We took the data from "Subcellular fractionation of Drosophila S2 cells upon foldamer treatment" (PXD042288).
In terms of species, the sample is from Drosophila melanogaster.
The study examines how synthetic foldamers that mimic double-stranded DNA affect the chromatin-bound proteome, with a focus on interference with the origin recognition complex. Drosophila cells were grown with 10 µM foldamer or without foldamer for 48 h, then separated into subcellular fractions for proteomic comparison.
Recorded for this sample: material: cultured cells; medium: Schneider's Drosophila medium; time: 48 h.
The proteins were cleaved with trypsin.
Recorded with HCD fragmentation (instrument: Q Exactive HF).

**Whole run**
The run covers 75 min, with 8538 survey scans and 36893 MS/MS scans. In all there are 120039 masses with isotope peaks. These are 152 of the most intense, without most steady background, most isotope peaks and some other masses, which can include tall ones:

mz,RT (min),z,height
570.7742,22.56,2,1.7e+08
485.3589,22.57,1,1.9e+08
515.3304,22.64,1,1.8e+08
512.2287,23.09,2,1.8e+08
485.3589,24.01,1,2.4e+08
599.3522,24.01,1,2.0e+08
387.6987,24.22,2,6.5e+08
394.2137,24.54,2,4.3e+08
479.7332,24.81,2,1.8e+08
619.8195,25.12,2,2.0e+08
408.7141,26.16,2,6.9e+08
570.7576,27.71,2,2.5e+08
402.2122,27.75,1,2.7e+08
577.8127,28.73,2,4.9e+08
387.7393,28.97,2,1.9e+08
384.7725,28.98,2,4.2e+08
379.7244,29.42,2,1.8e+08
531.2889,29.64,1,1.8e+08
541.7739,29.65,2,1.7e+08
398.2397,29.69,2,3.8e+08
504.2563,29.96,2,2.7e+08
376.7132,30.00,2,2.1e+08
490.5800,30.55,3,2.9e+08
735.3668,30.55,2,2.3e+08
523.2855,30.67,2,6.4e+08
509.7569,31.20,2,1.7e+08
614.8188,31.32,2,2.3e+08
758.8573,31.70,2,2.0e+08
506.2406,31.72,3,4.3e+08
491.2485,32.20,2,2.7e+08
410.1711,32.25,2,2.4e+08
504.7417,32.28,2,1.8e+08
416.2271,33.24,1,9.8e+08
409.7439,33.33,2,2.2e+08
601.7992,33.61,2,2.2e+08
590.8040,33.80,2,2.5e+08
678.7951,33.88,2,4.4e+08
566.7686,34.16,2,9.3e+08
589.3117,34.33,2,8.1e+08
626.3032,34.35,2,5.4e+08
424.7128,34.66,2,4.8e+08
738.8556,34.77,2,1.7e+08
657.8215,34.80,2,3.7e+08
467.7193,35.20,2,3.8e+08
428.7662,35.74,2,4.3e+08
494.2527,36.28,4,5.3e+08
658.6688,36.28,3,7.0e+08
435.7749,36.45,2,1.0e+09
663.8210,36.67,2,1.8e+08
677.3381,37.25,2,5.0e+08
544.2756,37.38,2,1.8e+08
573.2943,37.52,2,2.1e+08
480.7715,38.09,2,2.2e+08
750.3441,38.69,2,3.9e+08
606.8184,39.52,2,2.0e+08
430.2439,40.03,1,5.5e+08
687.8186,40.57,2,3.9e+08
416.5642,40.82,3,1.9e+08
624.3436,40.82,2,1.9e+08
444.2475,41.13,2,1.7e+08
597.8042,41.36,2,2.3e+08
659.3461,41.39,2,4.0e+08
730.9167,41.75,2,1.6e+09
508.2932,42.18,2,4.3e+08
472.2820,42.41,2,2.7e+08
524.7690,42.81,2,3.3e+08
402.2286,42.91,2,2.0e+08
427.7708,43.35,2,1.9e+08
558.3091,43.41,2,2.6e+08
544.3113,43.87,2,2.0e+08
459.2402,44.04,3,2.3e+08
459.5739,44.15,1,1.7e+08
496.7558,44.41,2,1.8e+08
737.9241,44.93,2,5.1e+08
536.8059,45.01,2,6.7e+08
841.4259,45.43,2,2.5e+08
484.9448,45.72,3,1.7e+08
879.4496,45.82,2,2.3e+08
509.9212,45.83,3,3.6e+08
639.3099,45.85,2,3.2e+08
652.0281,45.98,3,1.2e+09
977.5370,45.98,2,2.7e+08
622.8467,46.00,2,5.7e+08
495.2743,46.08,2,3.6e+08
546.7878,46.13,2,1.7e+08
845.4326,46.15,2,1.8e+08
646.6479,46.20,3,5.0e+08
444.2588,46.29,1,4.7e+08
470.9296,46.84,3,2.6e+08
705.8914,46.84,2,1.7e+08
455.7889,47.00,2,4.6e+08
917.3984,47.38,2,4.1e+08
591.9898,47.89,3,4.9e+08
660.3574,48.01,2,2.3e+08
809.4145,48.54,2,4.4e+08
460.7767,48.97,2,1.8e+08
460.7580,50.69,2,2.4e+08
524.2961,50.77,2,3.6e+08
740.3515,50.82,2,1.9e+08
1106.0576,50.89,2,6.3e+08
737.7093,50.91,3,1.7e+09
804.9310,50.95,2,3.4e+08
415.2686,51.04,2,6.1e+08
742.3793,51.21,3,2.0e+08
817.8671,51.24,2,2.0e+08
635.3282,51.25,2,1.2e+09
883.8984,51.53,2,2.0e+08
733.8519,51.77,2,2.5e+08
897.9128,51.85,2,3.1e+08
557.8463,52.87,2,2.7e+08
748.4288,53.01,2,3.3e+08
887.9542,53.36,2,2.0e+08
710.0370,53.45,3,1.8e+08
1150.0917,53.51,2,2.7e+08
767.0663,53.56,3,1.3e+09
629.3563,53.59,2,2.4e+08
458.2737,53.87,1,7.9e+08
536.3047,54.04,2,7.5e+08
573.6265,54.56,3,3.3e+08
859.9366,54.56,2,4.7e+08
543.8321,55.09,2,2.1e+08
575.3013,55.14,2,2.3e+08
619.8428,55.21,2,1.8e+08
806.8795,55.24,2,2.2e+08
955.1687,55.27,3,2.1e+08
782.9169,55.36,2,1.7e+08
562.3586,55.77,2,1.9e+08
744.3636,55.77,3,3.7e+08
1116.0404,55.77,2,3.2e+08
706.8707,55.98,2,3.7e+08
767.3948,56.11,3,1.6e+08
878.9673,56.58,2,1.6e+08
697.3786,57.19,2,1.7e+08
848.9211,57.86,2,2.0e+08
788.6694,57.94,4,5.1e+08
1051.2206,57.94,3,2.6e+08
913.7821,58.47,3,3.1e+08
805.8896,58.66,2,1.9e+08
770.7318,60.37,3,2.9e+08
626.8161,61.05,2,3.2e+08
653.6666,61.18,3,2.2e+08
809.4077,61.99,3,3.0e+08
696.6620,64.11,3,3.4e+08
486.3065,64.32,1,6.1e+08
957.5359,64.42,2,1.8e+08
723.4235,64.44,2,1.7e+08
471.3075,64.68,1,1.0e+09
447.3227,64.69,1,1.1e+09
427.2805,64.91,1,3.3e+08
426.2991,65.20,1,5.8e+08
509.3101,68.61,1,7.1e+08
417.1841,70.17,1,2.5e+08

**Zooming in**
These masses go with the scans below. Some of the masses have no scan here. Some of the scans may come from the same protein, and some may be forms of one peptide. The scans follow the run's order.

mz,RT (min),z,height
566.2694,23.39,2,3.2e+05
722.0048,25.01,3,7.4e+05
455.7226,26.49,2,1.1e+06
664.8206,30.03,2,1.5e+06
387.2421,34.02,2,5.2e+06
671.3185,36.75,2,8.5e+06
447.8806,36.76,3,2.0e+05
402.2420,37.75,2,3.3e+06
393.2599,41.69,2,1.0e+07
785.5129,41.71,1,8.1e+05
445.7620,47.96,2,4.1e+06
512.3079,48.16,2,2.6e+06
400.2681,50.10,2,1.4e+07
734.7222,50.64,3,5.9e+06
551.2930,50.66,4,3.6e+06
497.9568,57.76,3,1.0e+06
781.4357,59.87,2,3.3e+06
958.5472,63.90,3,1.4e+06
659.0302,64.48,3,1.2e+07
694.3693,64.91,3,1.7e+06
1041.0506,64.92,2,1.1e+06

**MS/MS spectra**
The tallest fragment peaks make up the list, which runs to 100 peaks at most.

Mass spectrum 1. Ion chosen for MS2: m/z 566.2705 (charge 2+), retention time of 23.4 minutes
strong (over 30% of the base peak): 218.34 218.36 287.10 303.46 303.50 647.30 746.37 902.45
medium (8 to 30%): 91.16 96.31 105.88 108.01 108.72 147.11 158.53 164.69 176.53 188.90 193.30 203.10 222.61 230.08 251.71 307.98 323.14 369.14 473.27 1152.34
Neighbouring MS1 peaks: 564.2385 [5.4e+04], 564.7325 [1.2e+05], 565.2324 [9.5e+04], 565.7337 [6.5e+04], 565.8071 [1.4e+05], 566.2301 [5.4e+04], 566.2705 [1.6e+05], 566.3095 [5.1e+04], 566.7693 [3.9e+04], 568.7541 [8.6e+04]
Suggested sequence: DNGVVEEQNK
Probability correct: 99%
Source protein: Protein slender lobes (sle, Q8INM3)
Fragment matches:
y1+ 147.11
b2+ 230.08
b3+ 287.10
b4-NH3+ 369.14
y5+ 647.30
y6+ 746.37
y8+ 902.45

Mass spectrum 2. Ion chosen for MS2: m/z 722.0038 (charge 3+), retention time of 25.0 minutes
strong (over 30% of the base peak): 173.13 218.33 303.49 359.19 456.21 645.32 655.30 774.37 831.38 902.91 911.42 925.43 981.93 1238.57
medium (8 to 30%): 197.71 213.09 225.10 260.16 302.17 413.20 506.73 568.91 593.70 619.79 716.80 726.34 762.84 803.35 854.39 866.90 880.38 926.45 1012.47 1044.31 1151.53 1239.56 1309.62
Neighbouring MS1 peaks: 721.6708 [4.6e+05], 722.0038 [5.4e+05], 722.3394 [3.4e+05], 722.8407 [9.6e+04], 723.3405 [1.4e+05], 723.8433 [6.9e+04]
Suggested sequence: SITEAHSQAPETHESAQPDK picked at isotope +1
Probability correct: 99%
Source protein: Protein slender lobes (sle, Q8INM3)
Fragment matches:
a2+ 173.13
internal-PD 213.09
internal-HS 225.10
b3+ 302.17
y3+ 359.19
b4-H2O+ 413.20
y8++ 456.21
y9++ 506.73
y11++ 619.79
y6+ 645.32
y12++ 655.30
b7+ 726.34
y14++ 762.84
y7+ 774.37
b15++ 803.35
y15++ 831.38
b8+ 854.39
y16++ 866.90
b17++ 902.91
y8+ 911.42
b9+ 925.43
y18++ 981.93
y9+ 1012.47
b11+ 1151.53
y11+ 1238.57
y12+ 1309.62

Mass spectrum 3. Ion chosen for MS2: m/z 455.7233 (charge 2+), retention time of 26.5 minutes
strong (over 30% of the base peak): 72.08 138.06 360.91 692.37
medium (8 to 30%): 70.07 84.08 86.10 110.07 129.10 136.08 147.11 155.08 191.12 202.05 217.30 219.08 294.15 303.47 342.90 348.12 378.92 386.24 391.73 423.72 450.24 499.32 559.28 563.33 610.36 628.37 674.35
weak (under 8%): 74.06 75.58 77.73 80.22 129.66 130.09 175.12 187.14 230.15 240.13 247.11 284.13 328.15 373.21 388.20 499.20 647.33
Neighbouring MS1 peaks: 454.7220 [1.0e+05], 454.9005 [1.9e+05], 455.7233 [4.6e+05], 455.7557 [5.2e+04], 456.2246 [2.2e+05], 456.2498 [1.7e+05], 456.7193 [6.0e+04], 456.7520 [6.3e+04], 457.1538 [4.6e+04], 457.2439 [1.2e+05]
Suggested sequence: AM[Oxidation]ELGVM[Oxidation]K
Probability correct: 99%
Source protein: GTPase-GDP dissociation stimulator vimar (vimar, A1Z6S7)
Fragment matches:
immonium V 72.08
immonium K-NH3 84.08
immonium L/I 86.10
y1-H2O+ 129.10
y1-NH3+ 130.09
y1+ 147.11
b2-CH4SO+ 155.08
b2+ 219.08
y2-CH4SO+ 230.15
b3-CH4SO+ 284.13
y2+ 294.15
b3+ 348.12
y4-CH4SO+ 386.24
y4+ 450.24
y5-CH4SO+ 499.32
y5+ 563.33
y6-CH4SO+ 628.37
y6-H2O+ 674.35
y6+ 692.37

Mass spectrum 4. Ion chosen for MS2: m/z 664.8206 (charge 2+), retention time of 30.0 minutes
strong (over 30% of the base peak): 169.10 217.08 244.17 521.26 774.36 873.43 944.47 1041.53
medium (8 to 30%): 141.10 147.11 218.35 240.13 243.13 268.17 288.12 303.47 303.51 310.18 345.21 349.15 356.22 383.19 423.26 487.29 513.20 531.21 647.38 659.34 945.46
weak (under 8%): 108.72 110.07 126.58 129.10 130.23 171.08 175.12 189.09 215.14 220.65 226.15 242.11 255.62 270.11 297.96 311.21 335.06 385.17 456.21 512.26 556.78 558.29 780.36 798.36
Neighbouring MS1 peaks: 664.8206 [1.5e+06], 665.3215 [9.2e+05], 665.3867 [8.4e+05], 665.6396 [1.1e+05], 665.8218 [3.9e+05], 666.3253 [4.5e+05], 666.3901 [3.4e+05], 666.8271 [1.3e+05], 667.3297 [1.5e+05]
Suggested sequence: SEATSPEQPASPK
Probability correct: 35%
Source protein: MIP14266p (Dmel\CG9692, Q86BI7), if the peptide is right
Fragment matches:
y1-H2O+ 129.10
y1+ 147.11
a2+ 189.09
b2+ 217.08
y2-H2O+ 226.15
y2+ 244.17
b3-H2O+ 270.11
b3+ 288.12
y10-H2O++ 512.26
y10++ 521.26
y11++ 556.78
y10+ 1041.53

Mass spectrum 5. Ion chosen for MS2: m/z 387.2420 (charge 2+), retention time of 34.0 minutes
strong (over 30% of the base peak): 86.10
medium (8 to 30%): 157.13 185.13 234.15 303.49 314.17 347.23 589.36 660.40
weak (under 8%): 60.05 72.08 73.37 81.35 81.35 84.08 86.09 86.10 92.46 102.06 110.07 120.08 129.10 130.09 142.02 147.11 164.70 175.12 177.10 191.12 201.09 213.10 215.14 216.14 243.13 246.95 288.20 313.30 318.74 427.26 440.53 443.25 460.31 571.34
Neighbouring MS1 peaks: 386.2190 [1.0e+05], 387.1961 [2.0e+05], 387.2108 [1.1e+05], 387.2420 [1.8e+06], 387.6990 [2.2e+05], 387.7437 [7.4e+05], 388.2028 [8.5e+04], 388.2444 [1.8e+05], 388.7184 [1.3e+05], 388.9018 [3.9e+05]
Suggested sequence: LAELISK
Probability correct: 85%
Runners-up: LAEILSK (15%)
The sequence fits with Ile and with Leu.
Source protein: GTPase-GDP dissociation stimulator vimar (vimar, A1Z6S7)
Fragment matches (top candidate):
immonium S 60.05
immonium K-NH3 84.08
immonium L/I 86.10
immonium E 102.06
y1-H2O+ 129.10
y1-NH3+ 130.09
y1+ 147.11
a2+ 157.13
b2+ 185.13
internal-AE 201.09
internal-EL-CO 215.14
y2-H2O+ 216.14
y2+ 234.15
internal-EL 243.13
b3+ 314.17
y3+ 347.23
b4+ 427.26
internal-ELIS 443.25
y4+ 460.31
y5-H2O+ 571.34
y5+ 589.36
y6+ 660.40

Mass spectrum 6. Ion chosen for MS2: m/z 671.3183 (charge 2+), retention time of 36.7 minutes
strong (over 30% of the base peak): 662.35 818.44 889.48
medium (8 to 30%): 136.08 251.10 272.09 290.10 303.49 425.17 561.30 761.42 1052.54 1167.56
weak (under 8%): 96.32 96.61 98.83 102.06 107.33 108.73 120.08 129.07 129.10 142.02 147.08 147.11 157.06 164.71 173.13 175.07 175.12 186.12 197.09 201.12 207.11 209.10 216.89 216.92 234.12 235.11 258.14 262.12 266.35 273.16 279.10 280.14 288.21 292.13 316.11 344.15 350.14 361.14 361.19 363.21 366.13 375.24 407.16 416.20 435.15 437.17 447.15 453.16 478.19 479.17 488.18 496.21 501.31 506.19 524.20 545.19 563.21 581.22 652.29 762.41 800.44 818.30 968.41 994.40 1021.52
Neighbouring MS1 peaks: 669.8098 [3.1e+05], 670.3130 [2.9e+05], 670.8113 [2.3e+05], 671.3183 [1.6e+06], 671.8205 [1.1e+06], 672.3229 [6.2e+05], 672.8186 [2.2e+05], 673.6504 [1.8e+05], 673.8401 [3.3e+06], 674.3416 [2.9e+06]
Suggested sequence: SSDYAGVTGESLR
Probability correct: 99%
Source protein: GTPase-GDP dissociation stimulator vimar (vimar, A1Z6S7)
Fragment matches:
immonium E 102.06
internal-AG 129.07
immonium Y 136.08
a2+ 147.08
b2-H2O+ 157.06
internal-VT-CO 173.13
b2+ 175.07
y1+ 175.12
internal-VT 201.12
internal-YA-CO 207.11
internal-YA 235.11
internal-DY-CO 251.10
b3-H2O+ 272.09
internal-DY 279.10
y2+ 288.21
b3+ 290.10
internal-YAG 292.13
internal-DYA 350.14
internal-SDY 366.13
y3+ 375.24
internal-DYAG 407.16
a4+ 425.17
b4-H2O+ 435.15
internal-SDYA 437.17
b4+ 453.16
a5+ 496.21
b5-H2O+ 506.19
b5+ 524.20
y5+ 561.30
b6-H2O+ 563.21
b6+ 581.22
y6+ 662.35
y7+ 761.42
y8-H2O+ 800.44
y8+ 818.44
y9+ 889.48
y10+ 1052.54
y11+ 1167.56

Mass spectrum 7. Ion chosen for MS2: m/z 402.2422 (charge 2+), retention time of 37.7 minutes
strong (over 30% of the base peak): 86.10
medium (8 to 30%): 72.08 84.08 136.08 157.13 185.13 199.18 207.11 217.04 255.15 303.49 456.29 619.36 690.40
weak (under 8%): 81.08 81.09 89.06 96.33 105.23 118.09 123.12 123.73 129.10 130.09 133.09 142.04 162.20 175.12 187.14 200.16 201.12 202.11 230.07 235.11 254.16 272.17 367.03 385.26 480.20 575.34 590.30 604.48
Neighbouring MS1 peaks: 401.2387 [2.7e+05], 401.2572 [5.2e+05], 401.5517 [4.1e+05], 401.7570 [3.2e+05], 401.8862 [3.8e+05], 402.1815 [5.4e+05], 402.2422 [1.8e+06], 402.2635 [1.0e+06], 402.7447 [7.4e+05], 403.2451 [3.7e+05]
Suggested sequence: IAYALPR
Probability correct: 99%
Source protein: GTPase-GDP dissociation stimulator vimar (vimar, A1Z6S7)
Fragment matches:
immonium L/I 86.10
immonium Y 136.08
a2+ 157.13
y1+ 175.12
b2+ 185.13
internal-AY-CO 207.11
internal-AY 235.11
y2-NH3+ 255.15
y2+ 272.17
y3+ 385.26
y4+ 456.29
y5+ 619.36
y6+ 690.40

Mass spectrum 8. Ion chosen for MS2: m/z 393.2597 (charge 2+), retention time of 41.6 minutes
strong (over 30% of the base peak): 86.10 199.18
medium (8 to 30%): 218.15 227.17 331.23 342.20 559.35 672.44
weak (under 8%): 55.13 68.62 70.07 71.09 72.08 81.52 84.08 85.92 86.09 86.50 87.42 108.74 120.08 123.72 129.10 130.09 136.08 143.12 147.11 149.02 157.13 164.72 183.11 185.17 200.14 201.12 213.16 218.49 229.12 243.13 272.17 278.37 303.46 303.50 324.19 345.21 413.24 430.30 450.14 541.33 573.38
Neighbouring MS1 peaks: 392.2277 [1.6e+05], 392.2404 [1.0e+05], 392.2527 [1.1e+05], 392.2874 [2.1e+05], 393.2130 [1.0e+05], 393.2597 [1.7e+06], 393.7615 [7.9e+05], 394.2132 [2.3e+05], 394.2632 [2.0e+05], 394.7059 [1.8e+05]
Suggested sequence: LLEVLAK
Probability correct: 99%
Source protein: GTPase-GDP dissociation stimulator vimar (vimar, A1Z6S7)
Fragment matches:
immonium V 72.08
immonium K-NH3 84.08
immonium L/I 86.10
y1-H2O+ 129.10
y1-NH3+ 130.09
y1+ 147.11
internal-VL-CO 185.17
a2+ 199.18
y2-H2O+ 200.14
y2-NH3+ 201.12
internal-VL 213.16
y2+ 218.15
b2+ 227.17
internal-EV 229.12
internal-LE 243.13
internal-LEV-H2O 324.19
y3+ 331.23
internal-LEV 342.20
internal-EVLA 413.24
y4+ 430.30
y5-H2O+ 541.33
y5+ 559.35

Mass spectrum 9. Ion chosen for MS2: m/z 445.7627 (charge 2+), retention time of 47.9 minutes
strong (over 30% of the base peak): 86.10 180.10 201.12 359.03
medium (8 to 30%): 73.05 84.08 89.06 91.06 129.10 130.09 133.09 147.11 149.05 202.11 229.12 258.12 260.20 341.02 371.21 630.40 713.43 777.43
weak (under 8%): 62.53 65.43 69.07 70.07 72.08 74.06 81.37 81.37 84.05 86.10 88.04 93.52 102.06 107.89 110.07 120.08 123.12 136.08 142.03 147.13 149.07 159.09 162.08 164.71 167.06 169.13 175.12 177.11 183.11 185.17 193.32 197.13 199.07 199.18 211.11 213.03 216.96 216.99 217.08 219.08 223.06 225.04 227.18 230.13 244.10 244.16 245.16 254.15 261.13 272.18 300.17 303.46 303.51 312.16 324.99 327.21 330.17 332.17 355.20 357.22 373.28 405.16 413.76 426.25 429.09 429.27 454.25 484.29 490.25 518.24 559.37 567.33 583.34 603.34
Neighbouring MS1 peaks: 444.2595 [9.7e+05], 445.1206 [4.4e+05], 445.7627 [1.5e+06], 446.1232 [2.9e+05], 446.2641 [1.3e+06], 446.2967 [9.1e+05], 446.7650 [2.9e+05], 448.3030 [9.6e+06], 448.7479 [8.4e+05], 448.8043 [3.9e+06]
Suggested sequence: LM[Oxidation]AWLIK
Probability correct: 99%
Source protein: GTPase-GDP dissociation stimulator vimar (vimar, A1Z6S7)
Fragment matches:
immonium K-NH3 84.08
immonium L/I 86.10
y1-H2O+ 129.10
y1-NH3+ 130.09
y1+ 147.11
immonium W 159.09
b2-CH4SO+ 197.13
y2+ 260.20
b2+ 261.13
b3+ 332.17
internal-AWL 371.21
y3+ 373.28
internal-M[Oxidation]AW 405.16
prec-CH4SO++ 413.76
b4-CH4SO+ 454.25
internal-AWLI 484.29
a4+ 490.25
b4+ 518.24
y4+ 559.37
b5-CH4SO+ 567.33
y5+ 630.40
y6-CH4SO+ 713.43
y6+ 777.43

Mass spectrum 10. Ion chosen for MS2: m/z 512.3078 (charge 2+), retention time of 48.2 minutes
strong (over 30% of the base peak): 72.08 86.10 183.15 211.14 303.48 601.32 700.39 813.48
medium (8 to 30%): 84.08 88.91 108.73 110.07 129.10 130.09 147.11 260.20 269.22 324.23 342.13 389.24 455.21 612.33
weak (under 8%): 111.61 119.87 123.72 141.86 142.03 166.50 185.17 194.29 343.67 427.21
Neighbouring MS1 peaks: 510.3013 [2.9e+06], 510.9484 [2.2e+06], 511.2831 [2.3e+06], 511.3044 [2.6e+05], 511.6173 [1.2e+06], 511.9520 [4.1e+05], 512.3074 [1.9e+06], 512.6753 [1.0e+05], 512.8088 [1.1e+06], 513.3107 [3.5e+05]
Suggested sequence: PLIVPDELK
Probability correct: 99%
Source protein: Protein slender lobes (sle, Q8INM3)
Fragment matches:
immonium V 72.08
immonium K-NH3 84.08
immonium L/I 86.10
y1-H2O+ 129.10
y1-NH3+ 130.09
y1+ 147.11
a2+ 183.15
b2+ 211.14
y2+ 260.20
b3+ 324.23
internal-PDE 342.13
y3+ 389.24
internal-PDEL 455.21
y5+ 601.32
y6+ 700.39
y7+ 813.48

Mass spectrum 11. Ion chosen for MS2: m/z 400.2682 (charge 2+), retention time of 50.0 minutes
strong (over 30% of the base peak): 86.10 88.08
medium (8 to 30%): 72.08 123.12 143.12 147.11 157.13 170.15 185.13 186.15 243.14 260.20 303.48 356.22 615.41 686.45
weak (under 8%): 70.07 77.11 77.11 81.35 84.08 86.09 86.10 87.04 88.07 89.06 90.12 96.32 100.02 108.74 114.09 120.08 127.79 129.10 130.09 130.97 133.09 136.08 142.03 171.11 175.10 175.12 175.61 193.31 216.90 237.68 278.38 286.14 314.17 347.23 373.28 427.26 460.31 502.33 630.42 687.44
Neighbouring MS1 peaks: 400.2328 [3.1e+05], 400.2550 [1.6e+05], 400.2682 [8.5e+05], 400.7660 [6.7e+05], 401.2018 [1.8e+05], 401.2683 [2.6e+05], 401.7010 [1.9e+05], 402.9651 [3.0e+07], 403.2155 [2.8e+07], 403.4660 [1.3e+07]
Suggested sequence: LALELLK
Probability correct: 98%
Source protein: GTPase-GDP dissociation stimulator vimar (vimar, A1Z6S7) (or a close relative)
Fragment matches:
immonium K-NH3 84.08
immonium L/I 86.10
y1-H2O+ 129.10
y1-NH3+ 130.09
y1+ 147.11
a2+ 157.13
b2+ 185.13
internal-LE 243.14
y2+ 260.20
internal-ALE 314.17
internal-LEL 356.22
y3+ 373.28
b4+ 427.26
y4+ 502.33
y5+ 615.41
y6+ 686.45

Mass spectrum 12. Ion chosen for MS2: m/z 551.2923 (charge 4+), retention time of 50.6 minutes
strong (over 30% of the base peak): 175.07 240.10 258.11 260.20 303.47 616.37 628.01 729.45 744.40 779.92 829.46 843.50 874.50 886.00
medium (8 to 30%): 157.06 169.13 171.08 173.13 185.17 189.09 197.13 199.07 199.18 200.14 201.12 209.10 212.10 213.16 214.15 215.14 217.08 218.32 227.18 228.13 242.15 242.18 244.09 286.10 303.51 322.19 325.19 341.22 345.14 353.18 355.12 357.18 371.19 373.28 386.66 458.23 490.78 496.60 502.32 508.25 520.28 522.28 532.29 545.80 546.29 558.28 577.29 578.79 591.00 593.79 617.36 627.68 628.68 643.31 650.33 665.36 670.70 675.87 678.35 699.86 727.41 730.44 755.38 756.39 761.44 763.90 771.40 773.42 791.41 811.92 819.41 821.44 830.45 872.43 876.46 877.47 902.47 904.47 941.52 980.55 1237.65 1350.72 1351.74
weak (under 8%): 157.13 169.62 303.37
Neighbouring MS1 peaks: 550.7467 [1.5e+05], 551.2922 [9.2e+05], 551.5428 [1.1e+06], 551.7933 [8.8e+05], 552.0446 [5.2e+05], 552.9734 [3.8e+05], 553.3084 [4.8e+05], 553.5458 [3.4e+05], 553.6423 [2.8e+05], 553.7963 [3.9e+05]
Suggested sequence: SSEQLVAHLEQHNINELLK
Probability correct: 99%
Source protein: GTPase-GDP dissociation stimulator vimar (vimar, A1Z6S7)
Fragment matches:
b2-H2O+ 157.06
b2+ 175.07
y2-H2O+ 242.18
y2+ 260.20
b3-H2O+ 286.10
internal-AHL 322.19
internal-QLV 341.22
internal-SEQ 345.14
internal-EQL-H2O 353.18
internal-INE 357.18
internal-EQL 371.19
y3+ 373.28
internal-SEQL 458.23
y8++ 490.78
y12+++ 496.60
y4+ 502.32
y13+++ 520.28
y9-H2O++ 545.80
y9-NH3++ 546.29
y15+++ 591.00
y5+ 616.37
y11++ 675.87
y6+ 729.45
y12++ 744.40
y13-NH3++ 771.40
y13++ 779.92
y14++ 829.46
y7+ 843.50
y15++ 886.00
y16-NH3++ 941.52
y8+ 980.55
y10+ 1237.65
y11+ 1350.72

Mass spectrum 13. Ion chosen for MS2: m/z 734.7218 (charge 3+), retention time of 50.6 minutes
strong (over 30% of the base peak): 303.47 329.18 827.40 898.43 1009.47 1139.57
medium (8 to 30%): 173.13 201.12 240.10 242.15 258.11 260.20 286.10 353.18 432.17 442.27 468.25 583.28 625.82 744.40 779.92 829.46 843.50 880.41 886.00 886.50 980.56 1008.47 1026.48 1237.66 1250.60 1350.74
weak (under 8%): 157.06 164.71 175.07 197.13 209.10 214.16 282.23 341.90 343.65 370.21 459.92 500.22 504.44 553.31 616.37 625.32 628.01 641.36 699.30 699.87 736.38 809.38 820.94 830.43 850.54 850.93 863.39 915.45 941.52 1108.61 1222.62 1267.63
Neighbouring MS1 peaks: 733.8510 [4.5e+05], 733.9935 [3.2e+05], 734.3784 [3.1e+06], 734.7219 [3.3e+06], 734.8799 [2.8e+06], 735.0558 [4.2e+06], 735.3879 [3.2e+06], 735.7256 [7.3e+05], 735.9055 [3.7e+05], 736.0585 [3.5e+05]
The same neutral mass as scan 12, at another charge and at about the same time. Recurring here: that scan's y7+, y8+, y10+, y11+, y12++, y13++, y14++ and y15++.
Suggested sequence: SSEQLVAHLEQHNINELLK
Probability correct: 99%
Source protein: GTPase-GDP dissociation stimulator vimar (vimar, A1Z6S7)
Fragment matches:
b2-H2O+ 157.06
b2+ 175.07
y2+ 260.20
b3-H2O+ 286.10
b4+ 432.17
y5+ 616.37
y12++ 744.40
y13++ 779.92
y14-NH3++ 820.94
y14++ 829.46
y7+ 843.50
b15++ 850.93
y15++ 886.00
y15++ M+1 886.50
b16++ 915.45
y16-NH3++ 941.52
y8+ 980.56
y9+ 1108.61
b11+ 1222.62
y10+ 1237.66
y11+ 1350.74

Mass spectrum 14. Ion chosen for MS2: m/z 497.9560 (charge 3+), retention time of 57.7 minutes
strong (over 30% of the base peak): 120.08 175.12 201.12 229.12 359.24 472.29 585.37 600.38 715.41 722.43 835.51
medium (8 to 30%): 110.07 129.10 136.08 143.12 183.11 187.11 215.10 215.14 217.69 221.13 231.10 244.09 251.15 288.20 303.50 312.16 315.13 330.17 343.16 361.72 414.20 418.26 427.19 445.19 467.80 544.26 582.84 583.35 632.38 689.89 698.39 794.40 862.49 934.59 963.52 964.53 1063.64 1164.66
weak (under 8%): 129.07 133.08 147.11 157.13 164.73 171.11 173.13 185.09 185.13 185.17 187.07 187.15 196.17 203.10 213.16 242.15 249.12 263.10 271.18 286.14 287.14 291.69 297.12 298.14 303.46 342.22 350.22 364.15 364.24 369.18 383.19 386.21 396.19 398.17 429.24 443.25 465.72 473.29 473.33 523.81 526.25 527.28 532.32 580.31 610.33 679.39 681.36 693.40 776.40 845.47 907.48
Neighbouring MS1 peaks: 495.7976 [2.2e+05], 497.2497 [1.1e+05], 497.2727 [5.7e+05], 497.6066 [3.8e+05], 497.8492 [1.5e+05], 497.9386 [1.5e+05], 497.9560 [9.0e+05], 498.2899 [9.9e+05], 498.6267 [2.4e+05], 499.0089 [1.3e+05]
Suggested sequence: IDVTEVIHLPSIR
Probability correct: 99%
Source protein: Protein slender lobes (sle, Q8INM3)
Fragment matches:
immonium H 110.07
y1+ 175.12
internal-PS 185.09
internal-VI-CO 185.17
internal-DV-CO 187.11
a2+ 201.12
internal-TE-CO 203.10
internal-VI 213.16
internal-DV 215.10
b2+ 229.12
internal-TE 231.10
internal-IH 251.15
y2-NH3+ 271.18
y2+ 288.20
internal-VTE-H2O 312.16
internal-VTE 330.17
internal-VIH 350.22
y6++ 361.72
internal-IHL 364.24
y7++ 418.26
b4+ 429.24
internal-TEVI 443.25
internal-DVTE 445.19
y8++ 467.80
y4+ 472.29
y9-NH3++ 523.81
y9++ 532.32
y10++ 582.84
y5+ 585.37
y11++ 632.38
y12++ 689.89
y6+ 722.43
y7+ 835.51
y8+ 934.59
y9+ 1063.64
Further peaks fit a co-eluting peptide: AGGEVLTFDQLALR (3+), giving b2+ 129.07, b4+ 315.13, y3+ 359.24, b5+ 414.20, b6+ 527.28, y5+ 600.38, y6+ 715.41, y8+ 963.52

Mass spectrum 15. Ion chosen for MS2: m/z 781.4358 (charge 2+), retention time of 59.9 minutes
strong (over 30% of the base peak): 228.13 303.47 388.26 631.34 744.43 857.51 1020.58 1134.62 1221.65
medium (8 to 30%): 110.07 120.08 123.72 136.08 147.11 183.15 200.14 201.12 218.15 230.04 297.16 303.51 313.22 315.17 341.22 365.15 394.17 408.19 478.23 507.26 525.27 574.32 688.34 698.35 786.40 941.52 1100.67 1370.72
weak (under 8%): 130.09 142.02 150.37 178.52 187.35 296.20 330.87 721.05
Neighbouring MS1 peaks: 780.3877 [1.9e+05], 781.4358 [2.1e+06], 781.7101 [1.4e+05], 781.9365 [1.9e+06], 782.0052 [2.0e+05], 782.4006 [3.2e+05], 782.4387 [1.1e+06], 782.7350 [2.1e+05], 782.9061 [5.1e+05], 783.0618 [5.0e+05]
Suggested sequence: GGLLSNYLLGGEGLAK
Probability correct: 99%
Source protein: GTPase-GDP dissociation stimulator vimar (vimar, A1Z6S7)
Fragment matches:
y1-NH3+ 130.09
immonium Y 136.08
y1+ 147.11
a3+ 200.14
y2-NH3+ 201.12
y2+ 218.15
b3+ 228.13
internal-LSN-H2O 297.16
y3-H2O+ 313.22
internal-LSN 315.17
b4+ 341.22
internal-SNY 365.15
y4+ 388.26
internal-LSNY 478.23
b6-NH3+ 525.27
y6+ 574.32
y7+ 631.34
b7-NH3+ 688.34
y8+ 744.43
y9+ 857.51
y10+ 1020.58
y11+ 1134.62
y12+ 1221.65

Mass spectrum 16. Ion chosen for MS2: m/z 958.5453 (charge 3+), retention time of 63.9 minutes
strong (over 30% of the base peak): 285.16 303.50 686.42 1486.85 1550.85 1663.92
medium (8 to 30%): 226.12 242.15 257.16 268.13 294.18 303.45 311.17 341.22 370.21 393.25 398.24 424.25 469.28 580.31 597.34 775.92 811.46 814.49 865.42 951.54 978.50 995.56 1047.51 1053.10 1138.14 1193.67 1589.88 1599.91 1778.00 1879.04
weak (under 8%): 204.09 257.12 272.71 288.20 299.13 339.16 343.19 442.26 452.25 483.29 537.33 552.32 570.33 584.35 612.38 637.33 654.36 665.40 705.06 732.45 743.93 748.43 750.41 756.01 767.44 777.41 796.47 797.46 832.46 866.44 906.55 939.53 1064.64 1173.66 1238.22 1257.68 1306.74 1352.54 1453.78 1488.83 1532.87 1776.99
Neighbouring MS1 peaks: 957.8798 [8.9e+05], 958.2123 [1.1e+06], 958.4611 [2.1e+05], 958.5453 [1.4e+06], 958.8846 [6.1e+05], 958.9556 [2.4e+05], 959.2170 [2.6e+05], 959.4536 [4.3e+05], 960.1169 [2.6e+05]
Suggested sequence: NAVIQAGLVQTILPM[Oxidation]LEIHQPPVVFK picked at isotope +2
Probability correct: 98%
Source protein: GTPase-GDP dissociation stimulator vimar (vimar, A1Z6S7)
Fragment matches:
internal-QP 226.12
internal-IQ 242.15
internal-QAG 257.12
a3+ 257.16
b3-NH3+ 268.13
b3+ 285.16
y2+ 294.18
internal-VIQ 341.22
internal-QTI 343.19
internal-IQAG 370.21
y3+ 393.25
b4+ 398.24
b6-NH3+ 580.31
b6+ 597.34
b7-NH3+ 637.33
b7+ 654.36
y6+ 686.42
y13-CH4SO++ 743.93
b8-NH3+ 750.41
b8+ 767.44
y13++ 775.92
y7-NH3+ 797.46
y7+ 814.49
y14++ 832.46
y16++ 939.53
y8+ 951.54
y18++ 1053.10
y9+ 1064.64
y20++ 1138.14
y21++ 1173.66
y10+ 1193.67
y11+ 1306.74
y12+ 1453.78
y13-CH4SO+ 1486.85
y13+ 1550.85
y14+ 1663.92
y15+ 1776.99
y15+ M+1 1778.00

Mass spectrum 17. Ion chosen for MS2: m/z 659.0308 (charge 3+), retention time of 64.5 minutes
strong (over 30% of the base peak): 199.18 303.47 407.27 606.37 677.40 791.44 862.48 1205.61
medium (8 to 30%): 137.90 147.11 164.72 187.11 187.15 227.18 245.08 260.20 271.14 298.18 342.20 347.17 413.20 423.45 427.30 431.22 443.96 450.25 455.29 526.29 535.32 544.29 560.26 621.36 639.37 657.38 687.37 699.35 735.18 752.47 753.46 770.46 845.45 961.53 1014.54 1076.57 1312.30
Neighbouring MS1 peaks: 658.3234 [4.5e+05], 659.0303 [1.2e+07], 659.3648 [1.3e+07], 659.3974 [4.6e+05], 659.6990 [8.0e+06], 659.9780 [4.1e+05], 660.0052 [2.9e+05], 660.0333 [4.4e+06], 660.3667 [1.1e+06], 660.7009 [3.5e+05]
Suggested sequence: LLDITTIEDVANAAQFIK
Probability correct: 99%
Source protein: GTPase-GDP dissociation stimulator vimar (vimar, A1Z6S7)
Fragment matches:
y1+ 147.11
a2+ 199.18
b2+ 227.18
internal-ED 245.08
y2+ 260.20
internal-AAQ 271.14
b3+ 342.20
internal-AQF 347.17
y3+ 407.27
a4+ 427.30
internal-DITT 431.22
b4+ 455.29
y4+ 535.32
y5+ 606.37
b6-H2O+ 639.37
b6+ 657.38
y6+ 677.40
b7-H2O+ 752.47
b7+ 770.46
y7+ 791.44
y8-NH3+ 845.45
y8+ 862.48
y9+ 961.53
b9+ 1014.54
y10+ 1076.57
y11+ 1205.61

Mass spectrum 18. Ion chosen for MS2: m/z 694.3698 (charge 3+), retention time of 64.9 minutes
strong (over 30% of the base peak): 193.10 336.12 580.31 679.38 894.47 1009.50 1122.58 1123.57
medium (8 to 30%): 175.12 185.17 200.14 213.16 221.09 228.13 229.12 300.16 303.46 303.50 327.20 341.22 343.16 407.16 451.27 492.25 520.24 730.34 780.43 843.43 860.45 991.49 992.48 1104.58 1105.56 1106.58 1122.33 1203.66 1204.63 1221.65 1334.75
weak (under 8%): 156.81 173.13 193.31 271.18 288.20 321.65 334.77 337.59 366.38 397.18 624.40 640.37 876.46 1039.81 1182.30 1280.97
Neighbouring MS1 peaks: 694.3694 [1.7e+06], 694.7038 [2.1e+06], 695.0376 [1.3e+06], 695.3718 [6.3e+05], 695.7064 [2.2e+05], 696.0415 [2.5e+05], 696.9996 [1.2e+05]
Suggested sequence: GYDALLNLVLDNTVEYLR
Probability correct: 99%
Source protein: U6 snRNA-associated Sm-like protein LSm7 (Q1EC09)
Fragment matches:
y1+ 175.12
internal-LV-CO 185.17
a2+ 193.10
internal-LN-CO 200.14
internal-LV 213.16
b2+ 221.09
internal-LN 228.13
internal-LD 229.12
y2-NH3+ 271.18
y2+ 288.20
internal-DAL 300.16
internal-NLV 327.20
b3+ 336.12
internal-LLN 341.22
internal-LDN 343.16
b4+ 407.16
y3+ 451.27
a5+ 492.25
b5+ 520.24
y4+ 580.31
y5+ 679.38
b7-NH3+ 730.34
y6+ 780.43
b8-NH3+ 843.43
b8+ 860.45
y7-H2O+ 876.46
y7+ 894.47
y8-H2O+ 991.49
y8-NH3+ 992.48
y8+ 1009.50
y9-H2O+ 1104.58
y9-NH3+ 1105.56
y9+ 1122.58
y10-NH3+ 1204.63
y10+ 1221.65
y11+ 1334.75

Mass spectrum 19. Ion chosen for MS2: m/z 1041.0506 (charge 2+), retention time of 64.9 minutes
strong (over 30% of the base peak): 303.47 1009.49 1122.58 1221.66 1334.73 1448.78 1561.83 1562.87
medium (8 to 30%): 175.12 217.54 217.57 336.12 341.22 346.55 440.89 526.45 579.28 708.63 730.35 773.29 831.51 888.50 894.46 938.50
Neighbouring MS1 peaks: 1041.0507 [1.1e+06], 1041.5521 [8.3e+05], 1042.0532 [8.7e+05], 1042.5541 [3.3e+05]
Same neutral mass as scan 18, in a different charge state and at about the same time. Recurring here: that scan's b3+, y1+, y7+, y8+, y9+, y10+ and y11+.
Suggested sequence: GYDALLNLVLDNTVEYLR
Probability correct: 99%
Source protein: U6 snRNA-associated Sm-like protein LSm7 (Q1EC09)
Fragment matches:
y1+ 175.12
b3+ 336.12
internal-LLN 341.22
b7-NH3+ 730.35
y7+ 894.46
y8+ 1009.49
y9+ 1122.58
y10+ 1221.66
y11+ 1334.73
y12+ 1448.78
y13+ 1561.83

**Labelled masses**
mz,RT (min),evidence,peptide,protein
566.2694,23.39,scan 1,DNGVVEEQNK,sle
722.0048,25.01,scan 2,SITEAHSQAPETHESAQPDK picked at isotope +1,sle
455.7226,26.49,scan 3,AM[Oxidation]ELGVM[Oxidation]K,vimar
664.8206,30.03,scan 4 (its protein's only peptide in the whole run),SEATSPEQPASPK (only a guess),"MIP14266p (Q86BI7), if the peptide is right (rests on one peptide)"
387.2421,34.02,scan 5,LAELISK,vimar
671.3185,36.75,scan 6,SSDYAGVTGESLR,vimar
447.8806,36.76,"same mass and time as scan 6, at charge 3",SSDYAGVTGESLR,vimar
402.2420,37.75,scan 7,IAYALPR,vimar
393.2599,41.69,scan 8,LLEVLAK,vimar
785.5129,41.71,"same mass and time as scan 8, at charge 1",LLEVLAK,vimar
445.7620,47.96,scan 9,LM[Oxidation]AWLIK,vimar
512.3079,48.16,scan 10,PLIVPDELK,sle
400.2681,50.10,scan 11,LALELLK,vimar (or a close relative)
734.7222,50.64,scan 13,SSEQLVAHLEQHNINELLK,vimar
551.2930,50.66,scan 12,SSEQLVAHLEQHNINELLK,vimar
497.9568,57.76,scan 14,IDVTEVIHLPSIR,sle
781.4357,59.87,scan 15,GGLLSNYLLGGEGLAK,vimar
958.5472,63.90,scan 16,NAVIQAGLVQTILPM[Oxidation]LEIHQPPVVFK picked at isotope +2,vimar
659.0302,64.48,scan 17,LLDITTIEDVANAAQFIK,vimar
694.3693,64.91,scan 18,GYDALLNLVLDNTVEYLR,U6 snRNA-associated Sm-like protein LSm7 (Q1EC09)
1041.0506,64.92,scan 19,GYDALLNLVLDNTVEYLR,U6 snRNA-associated Sm-like protein LSm7 (Q1EC09)

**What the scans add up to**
- Scans 1, 2, 10 and 14: 4 peptides of Protein slender lobes (sle, Q8INM3). These scans cover residues 214-252 and 471-483 of its 1420 residues.
- Scans 3, 5, 6, 7, 8, 9, 11, 12, 13, 15, 16 and 17: 11 peptides of GTPase-GDP dissociation stimulator vimar (vimar, A1Z6S7). These scans cover residues 139-156, 159-174, 176-183, 362-368, 397-422, 437-443, 457-476, 483-489, 578-584 and 606-624 of its 635 residues. 1 of the peptides could also come from a close relative.